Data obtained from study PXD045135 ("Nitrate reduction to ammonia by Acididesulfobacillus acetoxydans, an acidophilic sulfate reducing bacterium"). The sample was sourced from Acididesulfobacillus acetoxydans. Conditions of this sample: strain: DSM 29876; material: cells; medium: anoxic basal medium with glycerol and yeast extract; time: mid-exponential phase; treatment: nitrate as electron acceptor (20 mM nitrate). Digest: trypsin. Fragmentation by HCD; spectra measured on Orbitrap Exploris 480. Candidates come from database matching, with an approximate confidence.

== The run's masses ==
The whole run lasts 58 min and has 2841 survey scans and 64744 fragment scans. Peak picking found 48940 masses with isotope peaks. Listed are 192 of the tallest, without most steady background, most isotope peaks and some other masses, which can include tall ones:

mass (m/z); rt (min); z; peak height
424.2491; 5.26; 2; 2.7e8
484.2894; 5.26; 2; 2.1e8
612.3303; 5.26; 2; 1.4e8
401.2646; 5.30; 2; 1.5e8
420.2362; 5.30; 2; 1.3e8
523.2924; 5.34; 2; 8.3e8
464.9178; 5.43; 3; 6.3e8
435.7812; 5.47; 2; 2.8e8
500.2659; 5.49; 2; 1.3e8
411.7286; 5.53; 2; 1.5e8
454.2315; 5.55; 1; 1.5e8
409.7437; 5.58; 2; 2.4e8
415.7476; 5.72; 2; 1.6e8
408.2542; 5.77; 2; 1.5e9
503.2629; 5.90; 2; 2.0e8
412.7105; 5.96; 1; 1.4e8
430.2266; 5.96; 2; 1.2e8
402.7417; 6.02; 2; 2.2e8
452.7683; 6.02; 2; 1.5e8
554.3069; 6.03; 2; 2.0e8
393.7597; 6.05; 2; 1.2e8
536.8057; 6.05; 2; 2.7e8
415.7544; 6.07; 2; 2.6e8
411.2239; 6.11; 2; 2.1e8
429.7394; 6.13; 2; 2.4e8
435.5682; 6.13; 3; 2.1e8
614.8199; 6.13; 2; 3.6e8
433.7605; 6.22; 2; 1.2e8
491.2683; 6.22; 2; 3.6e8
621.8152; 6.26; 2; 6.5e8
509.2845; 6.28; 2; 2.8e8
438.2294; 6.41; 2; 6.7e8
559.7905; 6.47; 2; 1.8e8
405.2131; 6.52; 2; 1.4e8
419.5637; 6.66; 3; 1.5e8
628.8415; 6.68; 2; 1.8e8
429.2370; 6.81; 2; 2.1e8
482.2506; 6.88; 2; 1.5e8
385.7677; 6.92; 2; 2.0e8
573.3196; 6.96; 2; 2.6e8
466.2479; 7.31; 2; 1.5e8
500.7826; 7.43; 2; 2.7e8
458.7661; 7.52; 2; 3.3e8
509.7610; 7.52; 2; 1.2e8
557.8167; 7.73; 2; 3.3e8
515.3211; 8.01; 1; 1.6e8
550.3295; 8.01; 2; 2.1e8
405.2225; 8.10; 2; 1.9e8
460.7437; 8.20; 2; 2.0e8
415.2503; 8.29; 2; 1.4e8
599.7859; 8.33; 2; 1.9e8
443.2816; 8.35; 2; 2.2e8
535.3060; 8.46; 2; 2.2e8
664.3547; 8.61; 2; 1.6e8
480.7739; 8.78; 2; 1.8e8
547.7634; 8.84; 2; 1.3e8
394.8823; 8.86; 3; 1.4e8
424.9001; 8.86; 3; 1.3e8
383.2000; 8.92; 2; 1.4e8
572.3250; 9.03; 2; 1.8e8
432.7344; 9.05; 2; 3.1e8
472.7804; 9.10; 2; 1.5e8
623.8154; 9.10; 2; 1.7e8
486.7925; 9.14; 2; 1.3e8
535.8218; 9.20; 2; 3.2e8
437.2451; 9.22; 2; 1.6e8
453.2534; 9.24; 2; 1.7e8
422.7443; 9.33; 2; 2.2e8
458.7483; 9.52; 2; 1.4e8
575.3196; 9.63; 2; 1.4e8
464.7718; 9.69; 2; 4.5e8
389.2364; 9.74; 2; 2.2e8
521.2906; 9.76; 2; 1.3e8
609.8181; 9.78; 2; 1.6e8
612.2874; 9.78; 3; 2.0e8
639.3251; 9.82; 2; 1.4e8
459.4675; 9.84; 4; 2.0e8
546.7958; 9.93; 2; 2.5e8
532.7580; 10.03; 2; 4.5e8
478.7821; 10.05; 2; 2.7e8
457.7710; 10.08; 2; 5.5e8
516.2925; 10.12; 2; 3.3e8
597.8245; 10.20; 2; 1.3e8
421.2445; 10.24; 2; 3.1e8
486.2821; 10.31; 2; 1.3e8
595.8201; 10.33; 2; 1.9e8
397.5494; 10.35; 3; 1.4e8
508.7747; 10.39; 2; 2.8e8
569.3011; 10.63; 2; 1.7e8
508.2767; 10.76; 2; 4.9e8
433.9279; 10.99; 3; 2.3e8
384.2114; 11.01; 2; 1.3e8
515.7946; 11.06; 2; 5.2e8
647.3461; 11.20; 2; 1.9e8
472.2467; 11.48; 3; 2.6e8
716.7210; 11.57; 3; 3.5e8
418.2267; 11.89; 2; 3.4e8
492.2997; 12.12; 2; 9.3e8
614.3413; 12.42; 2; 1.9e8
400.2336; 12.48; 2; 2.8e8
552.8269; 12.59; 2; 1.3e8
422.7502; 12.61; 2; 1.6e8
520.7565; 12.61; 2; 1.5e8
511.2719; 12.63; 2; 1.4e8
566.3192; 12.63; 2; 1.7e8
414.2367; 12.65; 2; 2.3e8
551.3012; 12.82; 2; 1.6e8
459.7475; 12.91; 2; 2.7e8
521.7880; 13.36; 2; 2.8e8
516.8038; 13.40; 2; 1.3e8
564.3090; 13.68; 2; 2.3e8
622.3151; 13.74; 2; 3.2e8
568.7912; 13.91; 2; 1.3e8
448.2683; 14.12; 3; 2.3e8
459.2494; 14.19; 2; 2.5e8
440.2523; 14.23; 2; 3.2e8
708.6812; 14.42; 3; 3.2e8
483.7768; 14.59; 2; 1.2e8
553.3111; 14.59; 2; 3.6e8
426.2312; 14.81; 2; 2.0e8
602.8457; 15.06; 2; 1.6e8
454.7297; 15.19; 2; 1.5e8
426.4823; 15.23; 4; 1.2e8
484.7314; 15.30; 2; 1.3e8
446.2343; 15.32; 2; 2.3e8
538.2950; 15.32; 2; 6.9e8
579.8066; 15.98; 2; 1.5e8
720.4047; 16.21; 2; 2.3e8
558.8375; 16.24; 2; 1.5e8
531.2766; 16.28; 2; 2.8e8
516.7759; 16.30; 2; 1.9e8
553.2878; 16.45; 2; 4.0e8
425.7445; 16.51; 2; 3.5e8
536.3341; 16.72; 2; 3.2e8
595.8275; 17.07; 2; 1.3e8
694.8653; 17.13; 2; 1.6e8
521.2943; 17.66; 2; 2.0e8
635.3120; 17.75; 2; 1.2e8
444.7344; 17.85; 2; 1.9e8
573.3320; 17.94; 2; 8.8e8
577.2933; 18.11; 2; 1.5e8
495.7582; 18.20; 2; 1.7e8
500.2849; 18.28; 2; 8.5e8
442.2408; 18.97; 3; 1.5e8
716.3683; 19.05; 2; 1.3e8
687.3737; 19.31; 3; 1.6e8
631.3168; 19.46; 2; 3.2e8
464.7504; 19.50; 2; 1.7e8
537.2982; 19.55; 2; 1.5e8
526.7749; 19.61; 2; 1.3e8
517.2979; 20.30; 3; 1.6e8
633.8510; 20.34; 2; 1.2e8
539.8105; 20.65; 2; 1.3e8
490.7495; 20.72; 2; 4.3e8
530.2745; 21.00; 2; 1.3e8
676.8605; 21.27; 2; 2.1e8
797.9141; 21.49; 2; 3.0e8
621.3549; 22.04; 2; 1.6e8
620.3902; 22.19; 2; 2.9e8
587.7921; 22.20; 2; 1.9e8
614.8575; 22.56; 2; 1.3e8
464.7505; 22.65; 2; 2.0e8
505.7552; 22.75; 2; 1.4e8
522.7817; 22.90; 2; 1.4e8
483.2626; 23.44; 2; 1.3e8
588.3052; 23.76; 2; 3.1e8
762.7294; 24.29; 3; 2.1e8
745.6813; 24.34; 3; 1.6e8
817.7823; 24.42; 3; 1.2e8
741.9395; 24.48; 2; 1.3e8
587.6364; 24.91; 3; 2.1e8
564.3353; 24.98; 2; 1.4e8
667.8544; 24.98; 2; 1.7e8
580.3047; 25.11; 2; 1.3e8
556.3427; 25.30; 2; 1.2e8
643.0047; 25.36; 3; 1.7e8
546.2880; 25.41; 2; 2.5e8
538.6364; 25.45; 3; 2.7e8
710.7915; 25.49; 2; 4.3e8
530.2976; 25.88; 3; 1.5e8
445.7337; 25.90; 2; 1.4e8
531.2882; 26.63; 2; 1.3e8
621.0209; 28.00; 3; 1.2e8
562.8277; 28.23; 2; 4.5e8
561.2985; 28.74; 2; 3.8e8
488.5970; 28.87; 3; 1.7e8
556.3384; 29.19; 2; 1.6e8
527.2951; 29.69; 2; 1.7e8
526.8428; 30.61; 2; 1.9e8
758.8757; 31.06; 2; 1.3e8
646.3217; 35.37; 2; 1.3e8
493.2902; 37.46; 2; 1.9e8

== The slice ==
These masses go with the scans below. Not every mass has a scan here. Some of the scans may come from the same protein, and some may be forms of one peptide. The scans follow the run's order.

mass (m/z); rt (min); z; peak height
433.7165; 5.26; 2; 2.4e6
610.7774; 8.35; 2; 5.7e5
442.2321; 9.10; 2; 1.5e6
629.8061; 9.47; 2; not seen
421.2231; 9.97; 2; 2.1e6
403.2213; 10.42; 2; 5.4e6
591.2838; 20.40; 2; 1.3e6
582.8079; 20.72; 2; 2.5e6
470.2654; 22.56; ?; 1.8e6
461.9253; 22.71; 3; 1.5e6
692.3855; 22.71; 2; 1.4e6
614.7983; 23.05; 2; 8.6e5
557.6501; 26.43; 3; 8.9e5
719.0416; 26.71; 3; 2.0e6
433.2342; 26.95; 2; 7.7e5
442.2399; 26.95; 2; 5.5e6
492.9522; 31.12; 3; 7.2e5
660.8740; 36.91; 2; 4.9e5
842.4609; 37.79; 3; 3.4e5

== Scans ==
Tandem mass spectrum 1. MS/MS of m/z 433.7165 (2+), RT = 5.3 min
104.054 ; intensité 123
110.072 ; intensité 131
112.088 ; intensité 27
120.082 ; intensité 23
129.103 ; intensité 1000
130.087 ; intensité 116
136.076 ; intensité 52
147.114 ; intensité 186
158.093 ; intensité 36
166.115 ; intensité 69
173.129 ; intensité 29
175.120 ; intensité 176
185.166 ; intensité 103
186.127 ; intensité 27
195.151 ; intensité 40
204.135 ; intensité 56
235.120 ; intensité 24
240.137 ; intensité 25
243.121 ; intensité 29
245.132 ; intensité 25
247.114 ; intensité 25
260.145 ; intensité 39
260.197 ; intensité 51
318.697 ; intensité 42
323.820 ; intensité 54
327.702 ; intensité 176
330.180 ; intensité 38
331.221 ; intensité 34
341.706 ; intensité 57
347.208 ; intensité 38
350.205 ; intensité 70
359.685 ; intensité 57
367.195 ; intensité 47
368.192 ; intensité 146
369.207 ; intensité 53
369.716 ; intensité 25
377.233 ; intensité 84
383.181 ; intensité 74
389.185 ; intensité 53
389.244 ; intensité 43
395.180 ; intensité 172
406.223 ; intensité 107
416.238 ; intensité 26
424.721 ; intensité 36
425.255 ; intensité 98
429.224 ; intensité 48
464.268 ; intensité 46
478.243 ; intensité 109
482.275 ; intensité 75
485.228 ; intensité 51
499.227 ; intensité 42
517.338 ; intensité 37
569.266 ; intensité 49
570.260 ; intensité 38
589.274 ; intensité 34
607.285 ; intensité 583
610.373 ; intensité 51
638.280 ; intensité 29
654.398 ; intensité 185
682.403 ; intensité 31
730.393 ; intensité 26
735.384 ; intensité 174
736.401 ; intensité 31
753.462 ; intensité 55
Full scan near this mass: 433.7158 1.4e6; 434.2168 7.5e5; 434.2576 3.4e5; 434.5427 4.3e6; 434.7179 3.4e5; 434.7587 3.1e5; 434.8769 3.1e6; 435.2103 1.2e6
Marked peaks: 175.120: y1 +R; 347.208: y3 +TA; 478.243: y4 +M; 607.285: y5 +E; 735.384: y6 +K; 368.192: y6(2+); 260.145: b2 +MK; 389.185: b3 +E; 158.093: y1-17; 330.180: y3-17; 589.274: y5-18; 359.685: y6-17(2+); 243.121: b2-17; 104.054: immonium M; 112.088: immonium R-17
Best hit: MKEMTAR 98%

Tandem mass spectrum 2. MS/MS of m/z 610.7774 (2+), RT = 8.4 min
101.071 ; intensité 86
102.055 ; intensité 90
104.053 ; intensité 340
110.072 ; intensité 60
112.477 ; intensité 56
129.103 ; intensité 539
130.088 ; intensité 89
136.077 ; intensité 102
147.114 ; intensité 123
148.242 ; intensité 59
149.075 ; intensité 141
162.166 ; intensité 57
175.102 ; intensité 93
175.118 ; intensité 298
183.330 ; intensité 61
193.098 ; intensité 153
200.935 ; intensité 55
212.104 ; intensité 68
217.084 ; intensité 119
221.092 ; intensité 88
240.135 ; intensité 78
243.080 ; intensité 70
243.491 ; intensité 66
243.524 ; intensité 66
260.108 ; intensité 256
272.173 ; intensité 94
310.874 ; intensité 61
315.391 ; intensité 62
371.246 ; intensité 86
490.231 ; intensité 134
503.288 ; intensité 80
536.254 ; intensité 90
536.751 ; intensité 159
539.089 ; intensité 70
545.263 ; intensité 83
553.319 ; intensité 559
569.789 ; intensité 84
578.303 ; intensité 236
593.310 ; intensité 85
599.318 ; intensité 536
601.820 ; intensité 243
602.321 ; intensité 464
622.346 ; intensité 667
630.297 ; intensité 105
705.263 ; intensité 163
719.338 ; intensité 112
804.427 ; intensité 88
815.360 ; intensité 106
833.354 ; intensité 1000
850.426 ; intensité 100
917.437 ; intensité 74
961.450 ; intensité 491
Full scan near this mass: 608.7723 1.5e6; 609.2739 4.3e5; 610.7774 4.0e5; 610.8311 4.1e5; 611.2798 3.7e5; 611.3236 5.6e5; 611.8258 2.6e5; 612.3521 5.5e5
Marked peaks: none
Best hit: no peptide assigned

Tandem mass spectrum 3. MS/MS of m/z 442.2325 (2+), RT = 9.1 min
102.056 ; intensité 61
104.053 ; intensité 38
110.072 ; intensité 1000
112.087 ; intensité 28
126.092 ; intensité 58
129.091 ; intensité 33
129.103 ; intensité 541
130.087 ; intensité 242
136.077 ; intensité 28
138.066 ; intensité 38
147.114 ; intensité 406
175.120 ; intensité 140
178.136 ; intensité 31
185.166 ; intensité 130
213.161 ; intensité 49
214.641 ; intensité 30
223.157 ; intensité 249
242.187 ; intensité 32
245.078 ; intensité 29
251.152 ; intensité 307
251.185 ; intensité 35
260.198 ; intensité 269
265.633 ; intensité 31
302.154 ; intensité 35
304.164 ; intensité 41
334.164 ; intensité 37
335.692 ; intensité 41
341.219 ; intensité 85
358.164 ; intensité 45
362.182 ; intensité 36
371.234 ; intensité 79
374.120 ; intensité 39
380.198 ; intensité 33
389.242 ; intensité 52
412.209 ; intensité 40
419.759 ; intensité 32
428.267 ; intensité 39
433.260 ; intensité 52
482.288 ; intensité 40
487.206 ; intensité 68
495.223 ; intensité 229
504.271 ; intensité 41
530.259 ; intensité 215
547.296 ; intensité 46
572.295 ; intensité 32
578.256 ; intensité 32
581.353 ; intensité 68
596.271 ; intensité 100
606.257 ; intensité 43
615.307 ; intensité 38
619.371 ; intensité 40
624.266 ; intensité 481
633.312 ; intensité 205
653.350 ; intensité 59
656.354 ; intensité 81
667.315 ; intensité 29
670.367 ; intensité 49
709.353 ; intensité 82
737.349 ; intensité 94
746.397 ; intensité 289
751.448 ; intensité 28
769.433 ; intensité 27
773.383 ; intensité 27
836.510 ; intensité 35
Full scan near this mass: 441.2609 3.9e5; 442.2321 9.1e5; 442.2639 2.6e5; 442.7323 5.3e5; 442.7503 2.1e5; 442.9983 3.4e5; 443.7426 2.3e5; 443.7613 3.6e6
Marked peaks: 147.114: y1 +K; 260.198: y2 +L; 389.242: y3 +E; 504.271: y4 +D; 633.312: y5 +E; 746.397: y6 +L; 251.152: b2 +HL; 380.198: b3 +E; 495.223: b4 +D; 624.266: b5 +E; 737.349: b6 +L; 129.103: y1-18; 130.087: y1-17; 242.187: y2-18; 371.234: y3-18; 615.307: y5-18; 362.182: b3-18; 606.257: b5-18; 223.157: a2; 596.271: a5; 709.353: a6; 245.078: ED internal; 358.164: LED internal; 374.120: EDE internal; 487.206: LEDE internal; 102.056: immonium E; 110.072: immonium H
Best hit: HLEDELK 99%

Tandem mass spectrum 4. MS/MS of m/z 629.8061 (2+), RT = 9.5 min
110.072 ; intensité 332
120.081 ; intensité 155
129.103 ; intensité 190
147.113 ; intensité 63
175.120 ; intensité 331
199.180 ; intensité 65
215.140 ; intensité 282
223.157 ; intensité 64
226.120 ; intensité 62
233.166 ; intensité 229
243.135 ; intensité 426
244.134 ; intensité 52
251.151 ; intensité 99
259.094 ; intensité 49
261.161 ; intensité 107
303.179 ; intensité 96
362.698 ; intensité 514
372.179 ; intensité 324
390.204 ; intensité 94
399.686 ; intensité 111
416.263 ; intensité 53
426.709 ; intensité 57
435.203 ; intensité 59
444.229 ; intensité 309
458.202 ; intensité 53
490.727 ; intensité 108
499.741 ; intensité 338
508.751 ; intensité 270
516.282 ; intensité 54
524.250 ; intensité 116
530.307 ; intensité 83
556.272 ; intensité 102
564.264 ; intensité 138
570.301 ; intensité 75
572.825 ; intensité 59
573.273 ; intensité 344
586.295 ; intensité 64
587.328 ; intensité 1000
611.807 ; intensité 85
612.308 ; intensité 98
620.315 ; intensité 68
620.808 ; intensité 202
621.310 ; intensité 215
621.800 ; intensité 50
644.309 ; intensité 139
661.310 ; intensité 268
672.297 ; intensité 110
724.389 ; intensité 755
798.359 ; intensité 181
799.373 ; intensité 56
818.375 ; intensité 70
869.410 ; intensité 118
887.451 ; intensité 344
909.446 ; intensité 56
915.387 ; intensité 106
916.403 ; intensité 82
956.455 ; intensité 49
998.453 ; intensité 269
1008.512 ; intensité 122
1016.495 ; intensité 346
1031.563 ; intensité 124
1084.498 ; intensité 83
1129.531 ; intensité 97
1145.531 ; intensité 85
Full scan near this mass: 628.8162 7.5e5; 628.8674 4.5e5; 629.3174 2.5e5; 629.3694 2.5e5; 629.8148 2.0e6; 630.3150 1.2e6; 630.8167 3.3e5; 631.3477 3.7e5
Marked peaks: 175.120: y1 +R; 524.250: y4 +SFD; 661.310: y5 +H; 798.359: y6 +H; 399.686: y6(2+); 869.410: y7 +A; 435.203: y7(2+); 998.453: y8 +E; 556.272: y9(2+) +I; 261.161: b2 +FI; 390.204: b3 +E; 1084.498: b9; 490.727: y8-18(2+); 233.166: a2; 620.808: p-18(2+); 110.072: immonium H; 120.081: immonium F; 621.310: p-18(2+) iso1
Best hit: FIEAHHSFDR 99%

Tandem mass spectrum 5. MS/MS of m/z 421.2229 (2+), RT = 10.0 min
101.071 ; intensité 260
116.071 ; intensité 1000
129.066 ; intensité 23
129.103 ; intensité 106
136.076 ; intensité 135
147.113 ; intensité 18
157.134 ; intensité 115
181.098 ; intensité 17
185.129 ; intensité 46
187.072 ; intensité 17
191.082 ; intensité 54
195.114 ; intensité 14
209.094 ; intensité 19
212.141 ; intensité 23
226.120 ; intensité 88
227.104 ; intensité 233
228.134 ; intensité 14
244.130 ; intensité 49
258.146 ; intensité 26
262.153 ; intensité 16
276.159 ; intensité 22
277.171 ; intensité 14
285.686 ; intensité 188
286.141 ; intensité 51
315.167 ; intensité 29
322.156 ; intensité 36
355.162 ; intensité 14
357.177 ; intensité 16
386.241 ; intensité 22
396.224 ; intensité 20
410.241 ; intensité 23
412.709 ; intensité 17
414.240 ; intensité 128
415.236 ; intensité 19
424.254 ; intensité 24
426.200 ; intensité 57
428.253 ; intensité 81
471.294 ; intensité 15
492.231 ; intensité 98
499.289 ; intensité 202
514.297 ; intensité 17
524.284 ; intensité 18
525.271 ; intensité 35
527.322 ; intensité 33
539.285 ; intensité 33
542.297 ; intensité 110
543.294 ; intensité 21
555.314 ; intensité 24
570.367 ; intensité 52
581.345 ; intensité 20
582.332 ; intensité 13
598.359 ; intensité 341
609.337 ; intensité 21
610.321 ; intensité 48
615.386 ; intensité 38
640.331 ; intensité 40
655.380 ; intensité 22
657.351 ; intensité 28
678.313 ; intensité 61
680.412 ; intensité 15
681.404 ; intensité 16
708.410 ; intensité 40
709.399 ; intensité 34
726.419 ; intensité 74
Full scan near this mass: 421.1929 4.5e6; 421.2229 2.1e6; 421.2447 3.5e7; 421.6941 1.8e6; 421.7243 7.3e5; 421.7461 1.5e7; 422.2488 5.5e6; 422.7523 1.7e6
Marked peaks: none
Best hit: none found

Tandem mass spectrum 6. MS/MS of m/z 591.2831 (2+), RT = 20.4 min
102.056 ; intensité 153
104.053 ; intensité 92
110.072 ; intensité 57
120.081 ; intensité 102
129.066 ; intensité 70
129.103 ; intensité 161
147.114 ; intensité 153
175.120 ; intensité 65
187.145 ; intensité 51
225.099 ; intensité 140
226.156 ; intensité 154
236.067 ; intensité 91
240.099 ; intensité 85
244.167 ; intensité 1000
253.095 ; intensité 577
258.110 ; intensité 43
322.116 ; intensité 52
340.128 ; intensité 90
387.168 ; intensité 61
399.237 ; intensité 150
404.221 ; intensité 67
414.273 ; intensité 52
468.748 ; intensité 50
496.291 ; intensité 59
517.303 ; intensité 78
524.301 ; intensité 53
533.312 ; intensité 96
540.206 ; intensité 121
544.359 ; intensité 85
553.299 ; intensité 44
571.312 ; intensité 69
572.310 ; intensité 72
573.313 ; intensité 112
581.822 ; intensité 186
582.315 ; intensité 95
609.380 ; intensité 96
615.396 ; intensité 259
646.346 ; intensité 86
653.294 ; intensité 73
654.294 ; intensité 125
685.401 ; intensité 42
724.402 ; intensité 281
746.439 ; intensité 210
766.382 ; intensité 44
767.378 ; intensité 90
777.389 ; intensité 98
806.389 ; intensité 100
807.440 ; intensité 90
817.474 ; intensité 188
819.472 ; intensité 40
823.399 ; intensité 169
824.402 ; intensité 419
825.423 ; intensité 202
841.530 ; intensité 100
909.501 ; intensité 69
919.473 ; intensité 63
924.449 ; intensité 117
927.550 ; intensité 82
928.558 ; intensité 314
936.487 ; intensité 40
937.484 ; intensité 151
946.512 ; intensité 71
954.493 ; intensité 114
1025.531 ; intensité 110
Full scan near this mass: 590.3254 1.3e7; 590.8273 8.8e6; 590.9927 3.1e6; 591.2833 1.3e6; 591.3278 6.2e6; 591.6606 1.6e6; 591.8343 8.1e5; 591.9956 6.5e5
Marked peaks: 147.114: y1 +K; 404.221: y3 +QE; 517.303: y4 +L; 646.346: y5 +E; 777.389: y6 +M; 924.449: y7 +F; 258.110: b2 +EQ; 129.103: y1-18; 240.099: b2-18; 387.168: b3-18; 102.056: a1; 104.053: immonium M; 120.081: immonium F
Best hit: EQFMELQEK 90%
Likely also present: RIEPLDTEAMAQIRK [z=3] - 399.237: b3; 496.291: b4; 544.359: y4; 609.380: b5; 615.396: y5; 724.402: b6; 746.439: y6; 817.474: y7; 954.493: b8; 1025.531: b9

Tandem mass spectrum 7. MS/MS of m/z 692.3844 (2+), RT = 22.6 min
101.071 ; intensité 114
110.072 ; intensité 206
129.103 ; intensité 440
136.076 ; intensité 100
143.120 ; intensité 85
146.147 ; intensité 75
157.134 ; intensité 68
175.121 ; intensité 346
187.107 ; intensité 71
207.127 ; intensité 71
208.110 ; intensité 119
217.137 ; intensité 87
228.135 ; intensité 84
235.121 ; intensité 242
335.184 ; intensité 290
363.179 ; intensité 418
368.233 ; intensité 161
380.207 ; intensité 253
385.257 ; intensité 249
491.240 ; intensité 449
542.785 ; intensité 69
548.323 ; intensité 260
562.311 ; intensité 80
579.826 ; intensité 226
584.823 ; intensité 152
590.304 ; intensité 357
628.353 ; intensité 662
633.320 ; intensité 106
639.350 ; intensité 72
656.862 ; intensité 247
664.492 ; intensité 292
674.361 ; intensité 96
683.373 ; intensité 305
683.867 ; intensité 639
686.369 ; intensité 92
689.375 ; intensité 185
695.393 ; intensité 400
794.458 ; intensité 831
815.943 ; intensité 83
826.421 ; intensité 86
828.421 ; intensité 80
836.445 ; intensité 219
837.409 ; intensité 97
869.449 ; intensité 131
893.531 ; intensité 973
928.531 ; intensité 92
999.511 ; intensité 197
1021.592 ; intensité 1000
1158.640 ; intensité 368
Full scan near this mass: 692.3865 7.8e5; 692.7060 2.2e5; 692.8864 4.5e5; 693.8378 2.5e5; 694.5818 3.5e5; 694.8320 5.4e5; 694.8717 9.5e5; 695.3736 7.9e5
Marked peaks: 175.121: y1 +R; 385.257: y3 +PL; 548.323: y4 +Y; 695.393: y5 +F; 794.458: y6 +V; 893.531: y7 +V; 1021.592: y8 +Q; 1158.640: y9 +H; 579.826: y9(2+); 628.353: y10(2+) +P; 656.862: y11(2+) +G; 363.179: b4; 491.240: b5 +Q; 590.304: b6 +V; 689.375: b7 +V; 836.445: b8 +F; 999.511: b9 +Y; 368.233: y3-17; 208.110: b3-18; 101.071: a2; 335.184: a4; 562.311: a6; 683.373: p-18(2+); 683.867: p-17(2+); 207.127: PH-28 internal; 228.135: QV internal; 235.121: PH internal; 110.072: immonium H; 136.076: immonium Y
Best hit: AGPHQVVFYPLR 99%

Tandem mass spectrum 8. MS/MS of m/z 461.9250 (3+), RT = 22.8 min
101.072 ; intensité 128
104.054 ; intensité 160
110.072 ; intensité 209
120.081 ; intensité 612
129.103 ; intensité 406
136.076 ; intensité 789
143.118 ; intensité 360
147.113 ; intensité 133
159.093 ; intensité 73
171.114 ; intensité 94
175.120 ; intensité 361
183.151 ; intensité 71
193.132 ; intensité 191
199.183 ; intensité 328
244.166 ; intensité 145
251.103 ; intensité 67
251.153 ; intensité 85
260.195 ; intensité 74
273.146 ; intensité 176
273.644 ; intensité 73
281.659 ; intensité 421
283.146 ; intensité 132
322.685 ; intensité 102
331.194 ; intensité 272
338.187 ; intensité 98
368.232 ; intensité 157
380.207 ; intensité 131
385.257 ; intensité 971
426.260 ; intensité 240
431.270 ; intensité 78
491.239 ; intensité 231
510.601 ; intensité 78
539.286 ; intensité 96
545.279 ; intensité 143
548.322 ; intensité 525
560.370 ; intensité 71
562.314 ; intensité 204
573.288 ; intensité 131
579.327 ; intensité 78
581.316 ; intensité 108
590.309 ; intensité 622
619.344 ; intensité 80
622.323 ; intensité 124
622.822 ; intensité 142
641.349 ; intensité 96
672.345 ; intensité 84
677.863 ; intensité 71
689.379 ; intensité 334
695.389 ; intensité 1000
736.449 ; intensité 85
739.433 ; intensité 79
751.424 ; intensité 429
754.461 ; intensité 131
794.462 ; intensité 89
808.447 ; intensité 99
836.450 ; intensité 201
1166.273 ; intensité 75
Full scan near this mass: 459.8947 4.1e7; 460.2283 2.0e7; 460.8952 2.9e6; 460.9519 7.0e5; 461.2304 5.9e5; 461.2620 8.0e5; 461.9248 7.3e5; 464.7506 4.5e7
Same neutral mass as scan 7, at another charge and at about the same time. Shared peaks include scan 7's b6, b7, b8, y1, y3, y4, y5 and y6.
Marked peaks: 175.120: y1 +R; 385.257: y3 +PL; 193.132: y3(2+); 548.322: y4 +Y; 695.389: y5 +F; 794.462: y6 +V; 491.239: b5; 590.309: b6 +V; 689.379: b7 +V; 836.450: b8 +F; 368.232: y3-17; 573.288: b6-17; 672.345: b7-17; 101.072: a2; 562.314: a6; 808.447: a8; 110.072: immonium H; 120.081: immonium F; 136.076: immonium Y
Best hit: AGPHQVVFYPLR 99%

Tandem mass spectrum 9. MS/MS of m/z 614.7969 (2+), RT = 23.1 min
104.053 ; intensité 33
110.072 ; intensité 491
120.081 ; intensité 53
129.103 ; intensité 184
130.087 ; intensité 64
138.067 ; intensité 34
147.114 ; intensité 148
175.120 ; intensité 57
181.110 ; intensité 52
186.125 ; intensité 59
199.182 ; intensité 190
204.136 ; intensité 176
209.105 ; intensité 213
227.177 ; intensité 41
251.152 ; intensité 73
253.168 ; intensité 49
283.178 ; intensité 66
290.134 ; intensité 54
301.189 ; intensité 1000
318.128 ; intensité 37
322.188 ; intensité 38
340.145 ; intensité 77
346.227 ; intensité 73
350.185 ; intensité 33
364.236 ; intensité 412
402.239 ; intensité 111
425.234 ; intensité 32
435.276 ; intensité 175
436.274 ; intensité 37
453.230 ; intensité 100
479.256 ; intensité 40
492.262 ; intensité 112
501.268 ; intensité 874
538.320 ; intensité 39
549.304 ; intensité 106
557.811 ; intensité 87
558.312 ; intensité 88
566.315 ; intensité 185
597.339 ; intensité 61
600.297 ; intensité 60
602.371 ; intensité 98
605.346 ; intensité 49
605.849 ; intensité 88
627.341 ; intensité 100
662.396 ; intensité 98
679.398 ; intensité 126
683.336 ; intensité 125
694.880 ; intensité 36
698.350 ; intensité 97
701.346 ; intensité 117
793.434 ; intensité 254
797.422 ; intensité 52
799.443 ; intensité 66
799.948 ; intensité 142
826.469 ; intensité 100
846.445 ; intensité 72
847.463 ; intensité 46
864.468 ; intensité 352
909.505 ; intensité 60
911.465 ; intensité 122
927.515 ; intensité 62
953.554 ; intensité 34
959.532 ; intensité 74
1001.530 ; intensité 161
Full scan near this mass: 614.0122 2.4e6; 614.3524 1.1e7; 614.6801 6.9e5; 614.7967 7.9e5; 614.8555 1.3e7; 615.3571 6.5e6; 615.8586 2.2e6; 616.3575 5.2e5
Marked peaks: 175.120: y1 +R; 698.350: y6; 797.422: y7 +V; 911.465: y8 +N; 318.128: b2 +MW; 290.134: a2; 104.053: immonium M
Best hit: MWNVATTYSR 90%
Likely also present: LLHAMIFTPGK [z=2] - 147.114: y1; 204.136: y2; 227.177: b2; 301.189: y3; 364.236: b3; 402.239: y4; 435.276: b4; 549.304: y5; 566.315: b5; 662.396: y6; 679.398: b6; 793.434: y7; 826.469: b7; 864.468: y8; 927.515: b8; 1001.530: y9

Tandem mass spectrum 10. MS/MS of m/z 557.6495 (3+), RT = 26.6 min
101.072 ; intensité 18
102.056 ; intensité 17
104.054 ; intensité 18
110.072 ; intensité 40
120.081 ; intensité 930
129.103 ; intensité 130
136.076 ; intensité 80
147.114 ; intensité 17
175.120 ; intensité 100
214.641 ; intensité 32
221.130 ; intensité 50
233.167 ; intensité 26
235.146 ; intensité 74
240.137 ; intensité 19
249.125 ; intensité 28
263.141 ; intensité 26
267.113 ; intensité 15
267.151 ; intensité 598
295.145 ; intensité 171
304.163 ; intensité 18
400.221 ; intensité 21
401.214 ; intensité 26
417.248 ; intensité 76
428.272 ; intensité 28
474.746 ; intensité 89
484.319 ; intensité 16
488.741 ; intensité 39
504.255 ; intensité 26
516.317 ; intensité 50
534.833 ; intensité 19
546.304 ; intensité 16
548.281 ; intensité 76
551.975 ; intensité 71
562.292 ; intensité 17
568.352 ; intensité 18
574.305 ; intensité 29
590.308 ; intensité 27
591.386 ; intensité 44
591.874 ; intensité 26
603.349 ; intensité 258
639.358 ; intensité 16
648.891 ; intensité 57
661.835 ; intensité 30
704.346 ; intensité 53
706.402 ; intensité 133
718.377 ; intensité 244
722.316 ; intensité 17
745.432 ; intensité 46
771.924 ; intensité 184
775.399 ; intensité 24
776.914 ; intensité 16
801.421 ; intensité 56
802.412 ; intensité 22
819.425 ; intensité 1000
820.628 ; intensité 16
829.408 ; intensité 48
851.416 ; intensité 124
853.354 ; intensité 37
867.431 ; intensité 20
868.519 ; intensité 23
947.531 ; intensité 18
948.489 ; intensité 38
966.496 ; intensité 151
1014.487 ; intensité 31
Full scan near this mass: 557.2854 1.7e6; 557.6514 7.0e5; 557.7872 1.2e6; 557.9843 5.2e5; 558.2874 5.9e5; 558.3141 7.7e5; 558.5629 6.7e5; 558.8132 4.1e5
Marked peaks: 175.120: y1 +R; 428.272: y3 +RP; 214.641: y3(2+); 534.833: y9(2+); 648.891: y11(2+) +DL; 706.402: y12(2+) +D; 771.924: y13(2+) +M; 639.358: y5-17; 551.975: p-17(3+); 104.054: immonium M
Best hit: KMDDLTVVILDRPR 90%
Likely also present: FFTDSVLER [z=2] - 295.145: b2; 304.163: y2; 417.248: y3; 516.317: y4; 603.349: y5; 718.377: y6; 819.425: y7; 966.496: y8

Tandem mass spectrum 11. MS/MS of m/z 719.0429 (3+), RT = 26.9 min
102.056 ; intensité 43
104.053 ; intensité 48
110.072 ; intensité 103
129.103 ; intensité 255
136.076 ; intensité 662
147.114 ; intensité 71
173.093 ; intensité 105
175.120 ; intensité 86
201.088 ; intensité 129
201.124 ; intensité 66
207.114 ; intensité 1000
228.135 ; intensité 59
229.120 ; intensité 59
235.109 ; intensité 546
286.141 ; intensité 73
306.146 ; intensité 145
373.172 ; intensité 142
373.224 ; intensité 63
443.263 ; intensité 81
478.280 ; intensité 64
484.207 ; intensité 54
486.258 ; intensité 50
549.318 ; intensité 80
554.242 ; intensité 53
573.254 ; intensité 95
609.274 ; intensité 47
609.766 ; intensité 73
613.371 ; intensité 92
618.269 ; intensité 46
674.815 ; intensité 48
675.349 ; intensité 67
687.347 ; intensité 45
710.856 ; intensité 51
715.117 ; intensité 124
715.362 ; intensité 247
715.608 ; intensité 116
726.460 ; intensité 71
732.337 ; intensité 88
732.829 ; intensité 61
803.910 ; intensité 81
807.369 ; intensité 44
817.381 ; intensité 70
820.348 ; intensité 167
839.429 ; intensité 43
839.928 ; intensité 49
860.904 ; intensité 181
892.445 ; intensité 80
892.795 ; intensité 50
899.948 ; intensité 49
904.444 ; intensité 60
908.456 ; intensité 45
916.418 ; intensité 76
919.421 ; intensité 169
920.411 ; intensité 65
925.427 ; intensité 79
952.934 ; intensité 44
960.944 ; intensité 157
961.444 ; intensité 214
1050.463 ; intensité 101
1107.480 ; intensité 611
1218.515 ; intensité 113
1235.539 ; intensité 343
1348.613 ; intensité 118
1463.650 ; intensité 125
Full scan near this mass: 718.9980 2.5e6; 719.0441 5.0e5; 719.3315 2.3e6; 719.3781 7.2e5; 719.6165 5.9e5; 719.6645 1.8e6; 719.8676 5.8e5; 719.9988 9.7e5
Marked peaks: 147.114: y1 +K; 443.263: y5; 613.371: y7 +AV; 726.460: y8 +I; 803.910: y15(2+); 839.429: y16(2+) +A; 228.135: b3 +GGL; 478.280: b5 +LH; 549.318: b6 +A; 892.445: b9 +PDM; 129.103: y1-18; 201.124: y2-17; 104.053: immonium M; 110.072: immonium H; 136.076: immonium Y; 839.928: y16(2+) iso1
Best hit: GGLLHAPDMYMDKIAVGPAAK 90%

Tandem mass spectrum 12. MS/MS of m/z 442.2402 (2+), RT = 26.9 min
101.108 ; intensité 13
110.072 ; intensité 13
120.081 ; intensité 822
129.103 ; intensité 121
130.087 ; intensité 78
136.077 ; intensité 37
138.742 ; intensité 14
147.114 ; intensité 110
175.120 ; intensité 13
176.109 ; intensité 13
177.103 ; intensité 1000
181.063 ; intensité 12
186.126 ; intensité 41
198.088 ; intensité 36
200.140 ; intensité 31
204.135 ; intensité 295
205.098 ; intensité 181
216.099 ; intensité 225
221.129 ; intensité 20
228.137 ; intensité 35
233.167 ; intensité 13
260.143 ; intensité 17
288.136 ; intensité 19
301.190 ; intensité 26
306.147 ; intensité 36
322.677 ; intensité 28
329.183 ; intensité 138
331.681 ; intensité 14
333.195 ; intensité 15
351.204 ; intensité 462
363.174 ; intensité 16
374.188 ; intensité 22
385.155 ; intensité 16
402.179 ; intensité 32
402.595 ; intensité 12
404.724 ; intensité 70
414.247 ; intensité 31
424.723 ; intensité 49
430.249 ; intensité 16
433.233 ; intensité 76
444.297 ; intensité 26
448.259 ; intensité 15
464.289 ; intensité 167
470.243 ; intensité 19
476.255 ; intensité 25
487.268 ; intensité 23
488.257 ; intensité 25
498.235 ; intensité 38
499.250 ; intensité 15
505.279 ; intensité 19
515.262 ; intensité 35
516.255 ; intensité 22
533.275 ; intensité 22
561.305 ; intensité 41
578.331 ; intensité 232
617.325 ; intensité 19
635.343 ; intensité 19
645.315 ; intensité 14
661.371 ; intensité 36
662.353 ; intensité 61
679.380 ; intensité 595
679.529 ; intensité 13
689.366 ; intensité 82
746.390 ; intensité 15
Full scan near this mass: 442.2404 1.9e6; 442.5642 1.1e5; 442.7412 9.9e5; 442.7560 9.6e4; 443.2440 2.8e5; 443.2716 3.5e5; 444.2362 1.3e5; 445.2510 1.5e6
Marked peaks: 147.114: y1 +K; 204.135: y2 +G; 351.204: y3 +F; 464.289: y4 +I; 578.331: y5 +N; 679.380: y6 +T; 205.098: b2 +GF; 306.147: b3 +T; 533.275: b5 +NI; 129.103: y1-18; 130.087: y1-17; 186.126: y2-18; 333.195: y3-18; 561.305: y5-17; 661.371: y6-18; 662.353: y6-17; 331.681: y6-17(2+); 404.724: y7-18(2+); 288.136: b3-18; 402.179: b4-18; 515.262: b5-18; 177.103: a2; 505.279: a5; 433.233: p-18(2+); 198.088: TN-18 internal; 200.140: NI-28 internal; 216.099: TN internal; 228.137: NI internal; 329.183: TNI internal; 476.255: FTNI internal; 101.108: immonium K; 120.081: immonium F
Best hit: GFTNIFGK 99%

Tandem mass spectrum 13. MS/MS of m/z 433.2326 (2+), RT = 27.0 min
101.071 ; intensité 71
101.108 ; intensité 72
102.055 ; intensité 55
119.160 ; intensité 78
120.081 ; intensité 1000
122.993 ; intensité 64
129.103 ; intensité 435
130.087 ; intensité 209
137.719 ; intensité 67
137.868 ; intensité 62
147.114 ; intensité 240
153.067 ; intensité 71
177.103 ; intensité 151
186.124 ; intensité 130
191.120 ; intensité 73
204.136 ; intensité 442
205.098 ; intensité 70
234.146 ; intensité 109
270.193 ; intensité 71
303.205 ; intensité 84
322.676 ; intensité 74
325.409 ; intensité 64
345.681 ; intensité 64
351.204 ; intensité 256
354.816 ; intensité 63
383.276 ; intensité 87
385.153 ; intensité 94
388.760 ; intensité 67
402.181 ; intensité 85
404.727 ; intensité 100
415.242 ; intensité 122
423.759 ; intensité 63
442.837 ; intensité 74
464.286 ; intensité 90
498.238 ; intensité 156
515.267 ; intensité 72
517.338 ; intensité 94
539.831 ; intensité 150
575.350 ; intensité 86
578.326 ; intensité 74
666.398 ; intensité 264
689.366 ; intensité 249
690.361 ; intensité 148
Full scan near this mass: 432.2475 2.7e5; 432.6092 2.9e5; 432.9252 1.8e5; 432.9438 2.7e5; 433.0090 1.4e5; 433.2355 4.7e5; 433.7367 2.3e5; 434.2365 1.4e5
Relative to scan 12, this peptide measures about 18.02 Da lighter. Recurring here: that scan's b2, y1, y2, y3, y4 and y5. Moved by the same mass: scan 12's b5 to 515.267.
Marked peaks: 147.114: y1 +K; 204.136: y2 +G; 351.204: y3 +F; 464.286: y4 +I; 578.326: y5 +N; 404.727: y7(2+) +FT[Dehydrated]; 205.098: b2 +GF; 402.181: b4 +T[Dehydrated]N; 515.267: b5 +I; 129.103: y1-18; 130.087: y1-17; 186.124: y2-18; 322.676: y6-17(2+); 385.153: b4-17; 498.238: b5-17; 177.103: a2; 101.108: immonium K; 120.081: immonium F
Best hit: GFT[Dehydrated]NIFGK 90%

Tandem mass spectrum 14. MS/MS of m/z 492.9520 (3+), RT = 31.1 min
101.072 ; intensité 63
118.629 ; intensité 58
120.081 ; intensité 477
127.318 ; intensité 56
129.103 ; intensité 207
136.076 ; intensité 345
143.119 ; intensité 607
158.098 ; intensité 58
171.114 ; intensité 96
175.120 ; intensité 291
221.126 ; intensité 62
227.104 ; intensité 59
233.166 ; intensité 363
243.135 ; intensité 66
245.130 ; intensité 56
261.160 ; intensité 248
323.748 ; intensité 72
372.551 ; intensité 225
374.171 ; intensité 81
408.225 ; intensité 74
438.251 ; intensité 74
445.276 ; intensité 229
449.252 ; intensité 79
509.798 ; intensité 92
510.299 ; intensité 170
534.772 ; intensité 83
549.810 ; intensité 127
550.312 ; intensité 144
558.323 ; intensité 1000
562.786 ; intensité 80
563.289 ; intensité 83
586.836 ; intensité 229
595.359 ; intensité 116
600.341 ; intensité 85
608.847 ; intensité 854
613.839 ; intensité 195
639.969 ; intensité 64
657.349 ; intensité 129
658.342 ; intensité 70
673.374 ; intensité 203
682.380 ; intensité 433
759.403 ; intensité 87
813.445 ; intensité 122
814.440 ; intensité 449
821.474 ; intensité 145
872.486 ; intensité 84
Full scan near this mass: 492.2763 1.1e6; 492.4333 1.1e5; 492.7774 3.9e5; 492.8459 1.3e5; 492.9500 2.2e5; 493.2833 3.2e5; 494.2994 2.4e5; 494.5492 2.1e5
Marked peaks: 175.120: y1 +R; 445.276: y7(2+); 509.798: y8(2+) +E; 558.323: y9(2+) +P; 372.551: y9(3+); 608.847: y10(2+) +T; 682.380: y11(2+) +F; 261.160: b2 +IF; 549.810: y9-17(2+); 600.341: y10-17(2+); 673.374: y11-18(2+); 233.166: a2; 143.119: GL-28 internal; 171.114: GL internal; 227.104: PE internal; 374.171: PEF internal; 101.072: immonium Q; 120.081: immonium F; 550.312: y9-17(2+) iso1
Best hit: IFTPEFLQGLRR 99%

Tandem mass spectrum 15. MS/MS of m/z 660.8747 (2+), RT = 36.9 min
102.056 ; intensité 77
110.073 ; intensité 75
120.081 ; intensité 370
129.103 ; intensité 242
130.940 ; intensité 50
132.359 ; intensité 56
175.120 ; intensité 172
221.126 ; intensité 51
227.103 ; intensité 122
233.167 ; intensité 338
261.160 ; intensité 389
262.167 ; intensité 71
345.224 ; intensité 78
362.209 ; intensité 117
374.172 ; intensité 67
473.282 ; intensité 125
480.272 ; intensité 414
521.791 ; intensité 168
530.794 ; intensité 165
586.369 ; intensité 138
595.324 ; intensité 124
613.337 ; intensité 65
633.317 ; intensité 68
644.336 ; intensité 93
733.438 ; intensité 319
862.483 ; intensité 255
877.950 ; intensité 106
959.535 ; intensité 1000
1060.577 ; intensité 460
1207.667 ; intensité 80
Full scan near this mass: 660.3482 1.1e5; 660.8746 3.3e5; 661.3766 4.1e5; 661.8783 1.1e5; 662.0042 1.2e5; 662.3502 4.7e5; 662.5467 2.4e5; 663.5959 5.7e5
Relative to scan 14, the neutral mass is about 156.10 Da lighter. Shared peaks include scan 14's b2 and y1. Moved by the same mass, divided by the ion's charge: that scan's y9(2+) to 480.272 (y8(2+) here), y10(2+) to 530.794 (y9(2+) here).
Marked peaks: 175.120: y1 +R; 345.224: y3 +GL; 473.282: y4 +Q; 586.369: y5 +L; 733.438: y6 +F; 862.483: y7 +E; 959.535: y8 +P; 480.272: y8(2+); 1060.577: y9 +T; 530.794: y9(2+); 1207.667: y10 +F; 261.160: b2 +IF; 362.209: b3 +T; 521.791: y9-18(2+); 595.324: y10-18(2+); 233.167: a2; 227.103: PE internal; 374.172: PEF internal; 102.056: immonium E; 120.081: immonium F
Best hit: IFTPEFLQGLR 99%

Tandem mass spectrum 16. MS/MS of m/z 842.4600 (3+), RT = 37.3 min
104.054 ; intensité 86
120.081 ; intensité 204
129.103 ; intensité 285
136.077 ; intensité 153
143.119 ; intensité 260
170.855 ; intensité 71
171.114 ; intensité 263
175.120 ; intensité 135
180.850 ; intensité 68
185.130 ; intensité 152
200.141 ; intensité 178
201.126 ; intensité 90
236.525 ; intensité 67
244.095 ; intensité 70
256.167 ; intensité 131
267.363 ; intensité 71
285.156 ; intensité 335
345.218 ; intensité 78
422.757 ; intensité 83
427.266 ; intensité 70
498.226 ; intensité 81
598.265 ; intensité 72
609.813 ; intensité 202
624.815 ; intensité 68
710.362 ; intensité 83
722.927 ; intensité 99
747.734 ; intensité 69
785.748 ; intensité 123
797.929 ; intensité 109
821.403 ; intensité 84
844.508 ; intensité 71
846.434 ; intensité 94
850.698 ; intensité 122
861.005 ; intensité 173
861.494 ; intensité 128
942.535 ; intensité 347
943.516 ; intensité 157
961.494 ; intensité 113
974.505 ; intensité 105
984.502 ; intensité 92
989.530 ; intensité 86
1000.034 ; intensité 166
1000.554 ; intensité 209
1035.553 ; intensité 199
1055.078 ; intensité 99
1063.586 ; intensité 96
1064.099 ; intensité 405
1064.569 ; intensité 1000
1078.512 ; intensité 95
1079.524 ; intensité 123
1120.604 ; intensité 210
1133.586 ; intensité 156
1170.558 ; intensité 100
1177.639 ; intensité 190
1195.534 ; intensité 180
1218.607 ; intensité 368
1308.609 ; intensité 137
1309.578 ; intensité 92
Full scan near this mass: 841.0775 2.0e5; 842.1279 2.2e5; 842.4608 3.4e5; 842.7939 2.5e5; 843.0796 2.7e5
Marked peaks: none
Best hit: none found

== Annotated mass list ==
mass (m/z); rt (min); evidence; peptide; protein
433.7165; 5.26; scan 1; MKEMTAR; Uroporphyrinogen decarboxylase (A0A8S0W7Z3)
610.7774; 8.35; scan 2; not assigned; -
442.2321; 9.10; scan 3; HLEDELK; Stage 0 sporulation protein A homolog (A0A8S0WPE4)
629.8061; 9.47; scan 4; FIEAHHSFDR; Fructose-1,6-bisphosphatase (A0A8S0W6D3)
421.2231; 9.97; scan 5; not assigned; -
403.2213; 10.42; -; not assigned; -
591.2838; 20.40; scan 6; EQFMELQEK; Uroporphyrinogen decarboxylase (A0A8S0W7Z3)
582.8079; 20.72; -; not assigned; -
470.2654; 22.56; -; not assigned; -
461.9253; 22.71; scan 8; AGPHQVVFYPLR; Stage 0 sporulation protein A homolog (A0A8S0WPE4)
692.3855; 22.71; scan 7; AGPHQVVFYPLR; Stage 0 sporulation protein A homolog (A0A8S0WPE4)
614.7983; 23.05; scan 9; MWNVATTYSR; Uroporphyrinogen decarboxylase (A0A8S0W7Z3)
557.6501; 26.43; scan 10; KMDDLTVVILDRPR; Fructose-1,6-bisphosphatase (A0A8S0W6D3)
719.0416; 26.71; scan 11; GGLLHAPDMYMDKIAVGPAAK; Fructose-1,6-bisphosphatase (A0A8S0W6D3)
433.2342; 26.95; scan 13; GFT[Dehydrated]NIFGK; rplO
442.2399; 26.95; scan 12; GFTNIFGK; rplO
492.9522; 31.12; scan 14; IFTPEFLQGLRR; Major facilitator superfamily transporter (A0A8S0W1P3)
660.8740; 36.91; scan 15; IFTPEFLQGLR; Major facilitator superfamily transporter (A0A8S0W1P3)
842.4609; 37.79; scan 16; not assigned; -

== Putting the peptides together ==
- Scans 1, 6 and 9: 3 peptides of Uroporphyrinogen decarboxylase (DEACI_1975, A0A8S0W7Z3). These scans cover residues 1-7, 140-148 and 355-364 of its 365 residues.
- Scans 3, 7 and 8: 2 peptides of Stage 0 sporulation protein A homolog (DEACI_2534, A0A8S0WPE4). These scans cover residues 94-105 and 132-138 of its 192 residues.
- Scans 4, 10 and 11: 3 peptides of Fructose-1,6-bisphosphatase (DEACI_0376, A0A8S0W6D3). These scans cover residues 110-130, 153-166 and 305-314 of its 324 residues.
- Scans 14 and 15: 2 peptides of Major facilitator superfamily transporter (DEACI_0284, A0A8S0W1P3). These scans cover residues 225-236 of its 417 residues.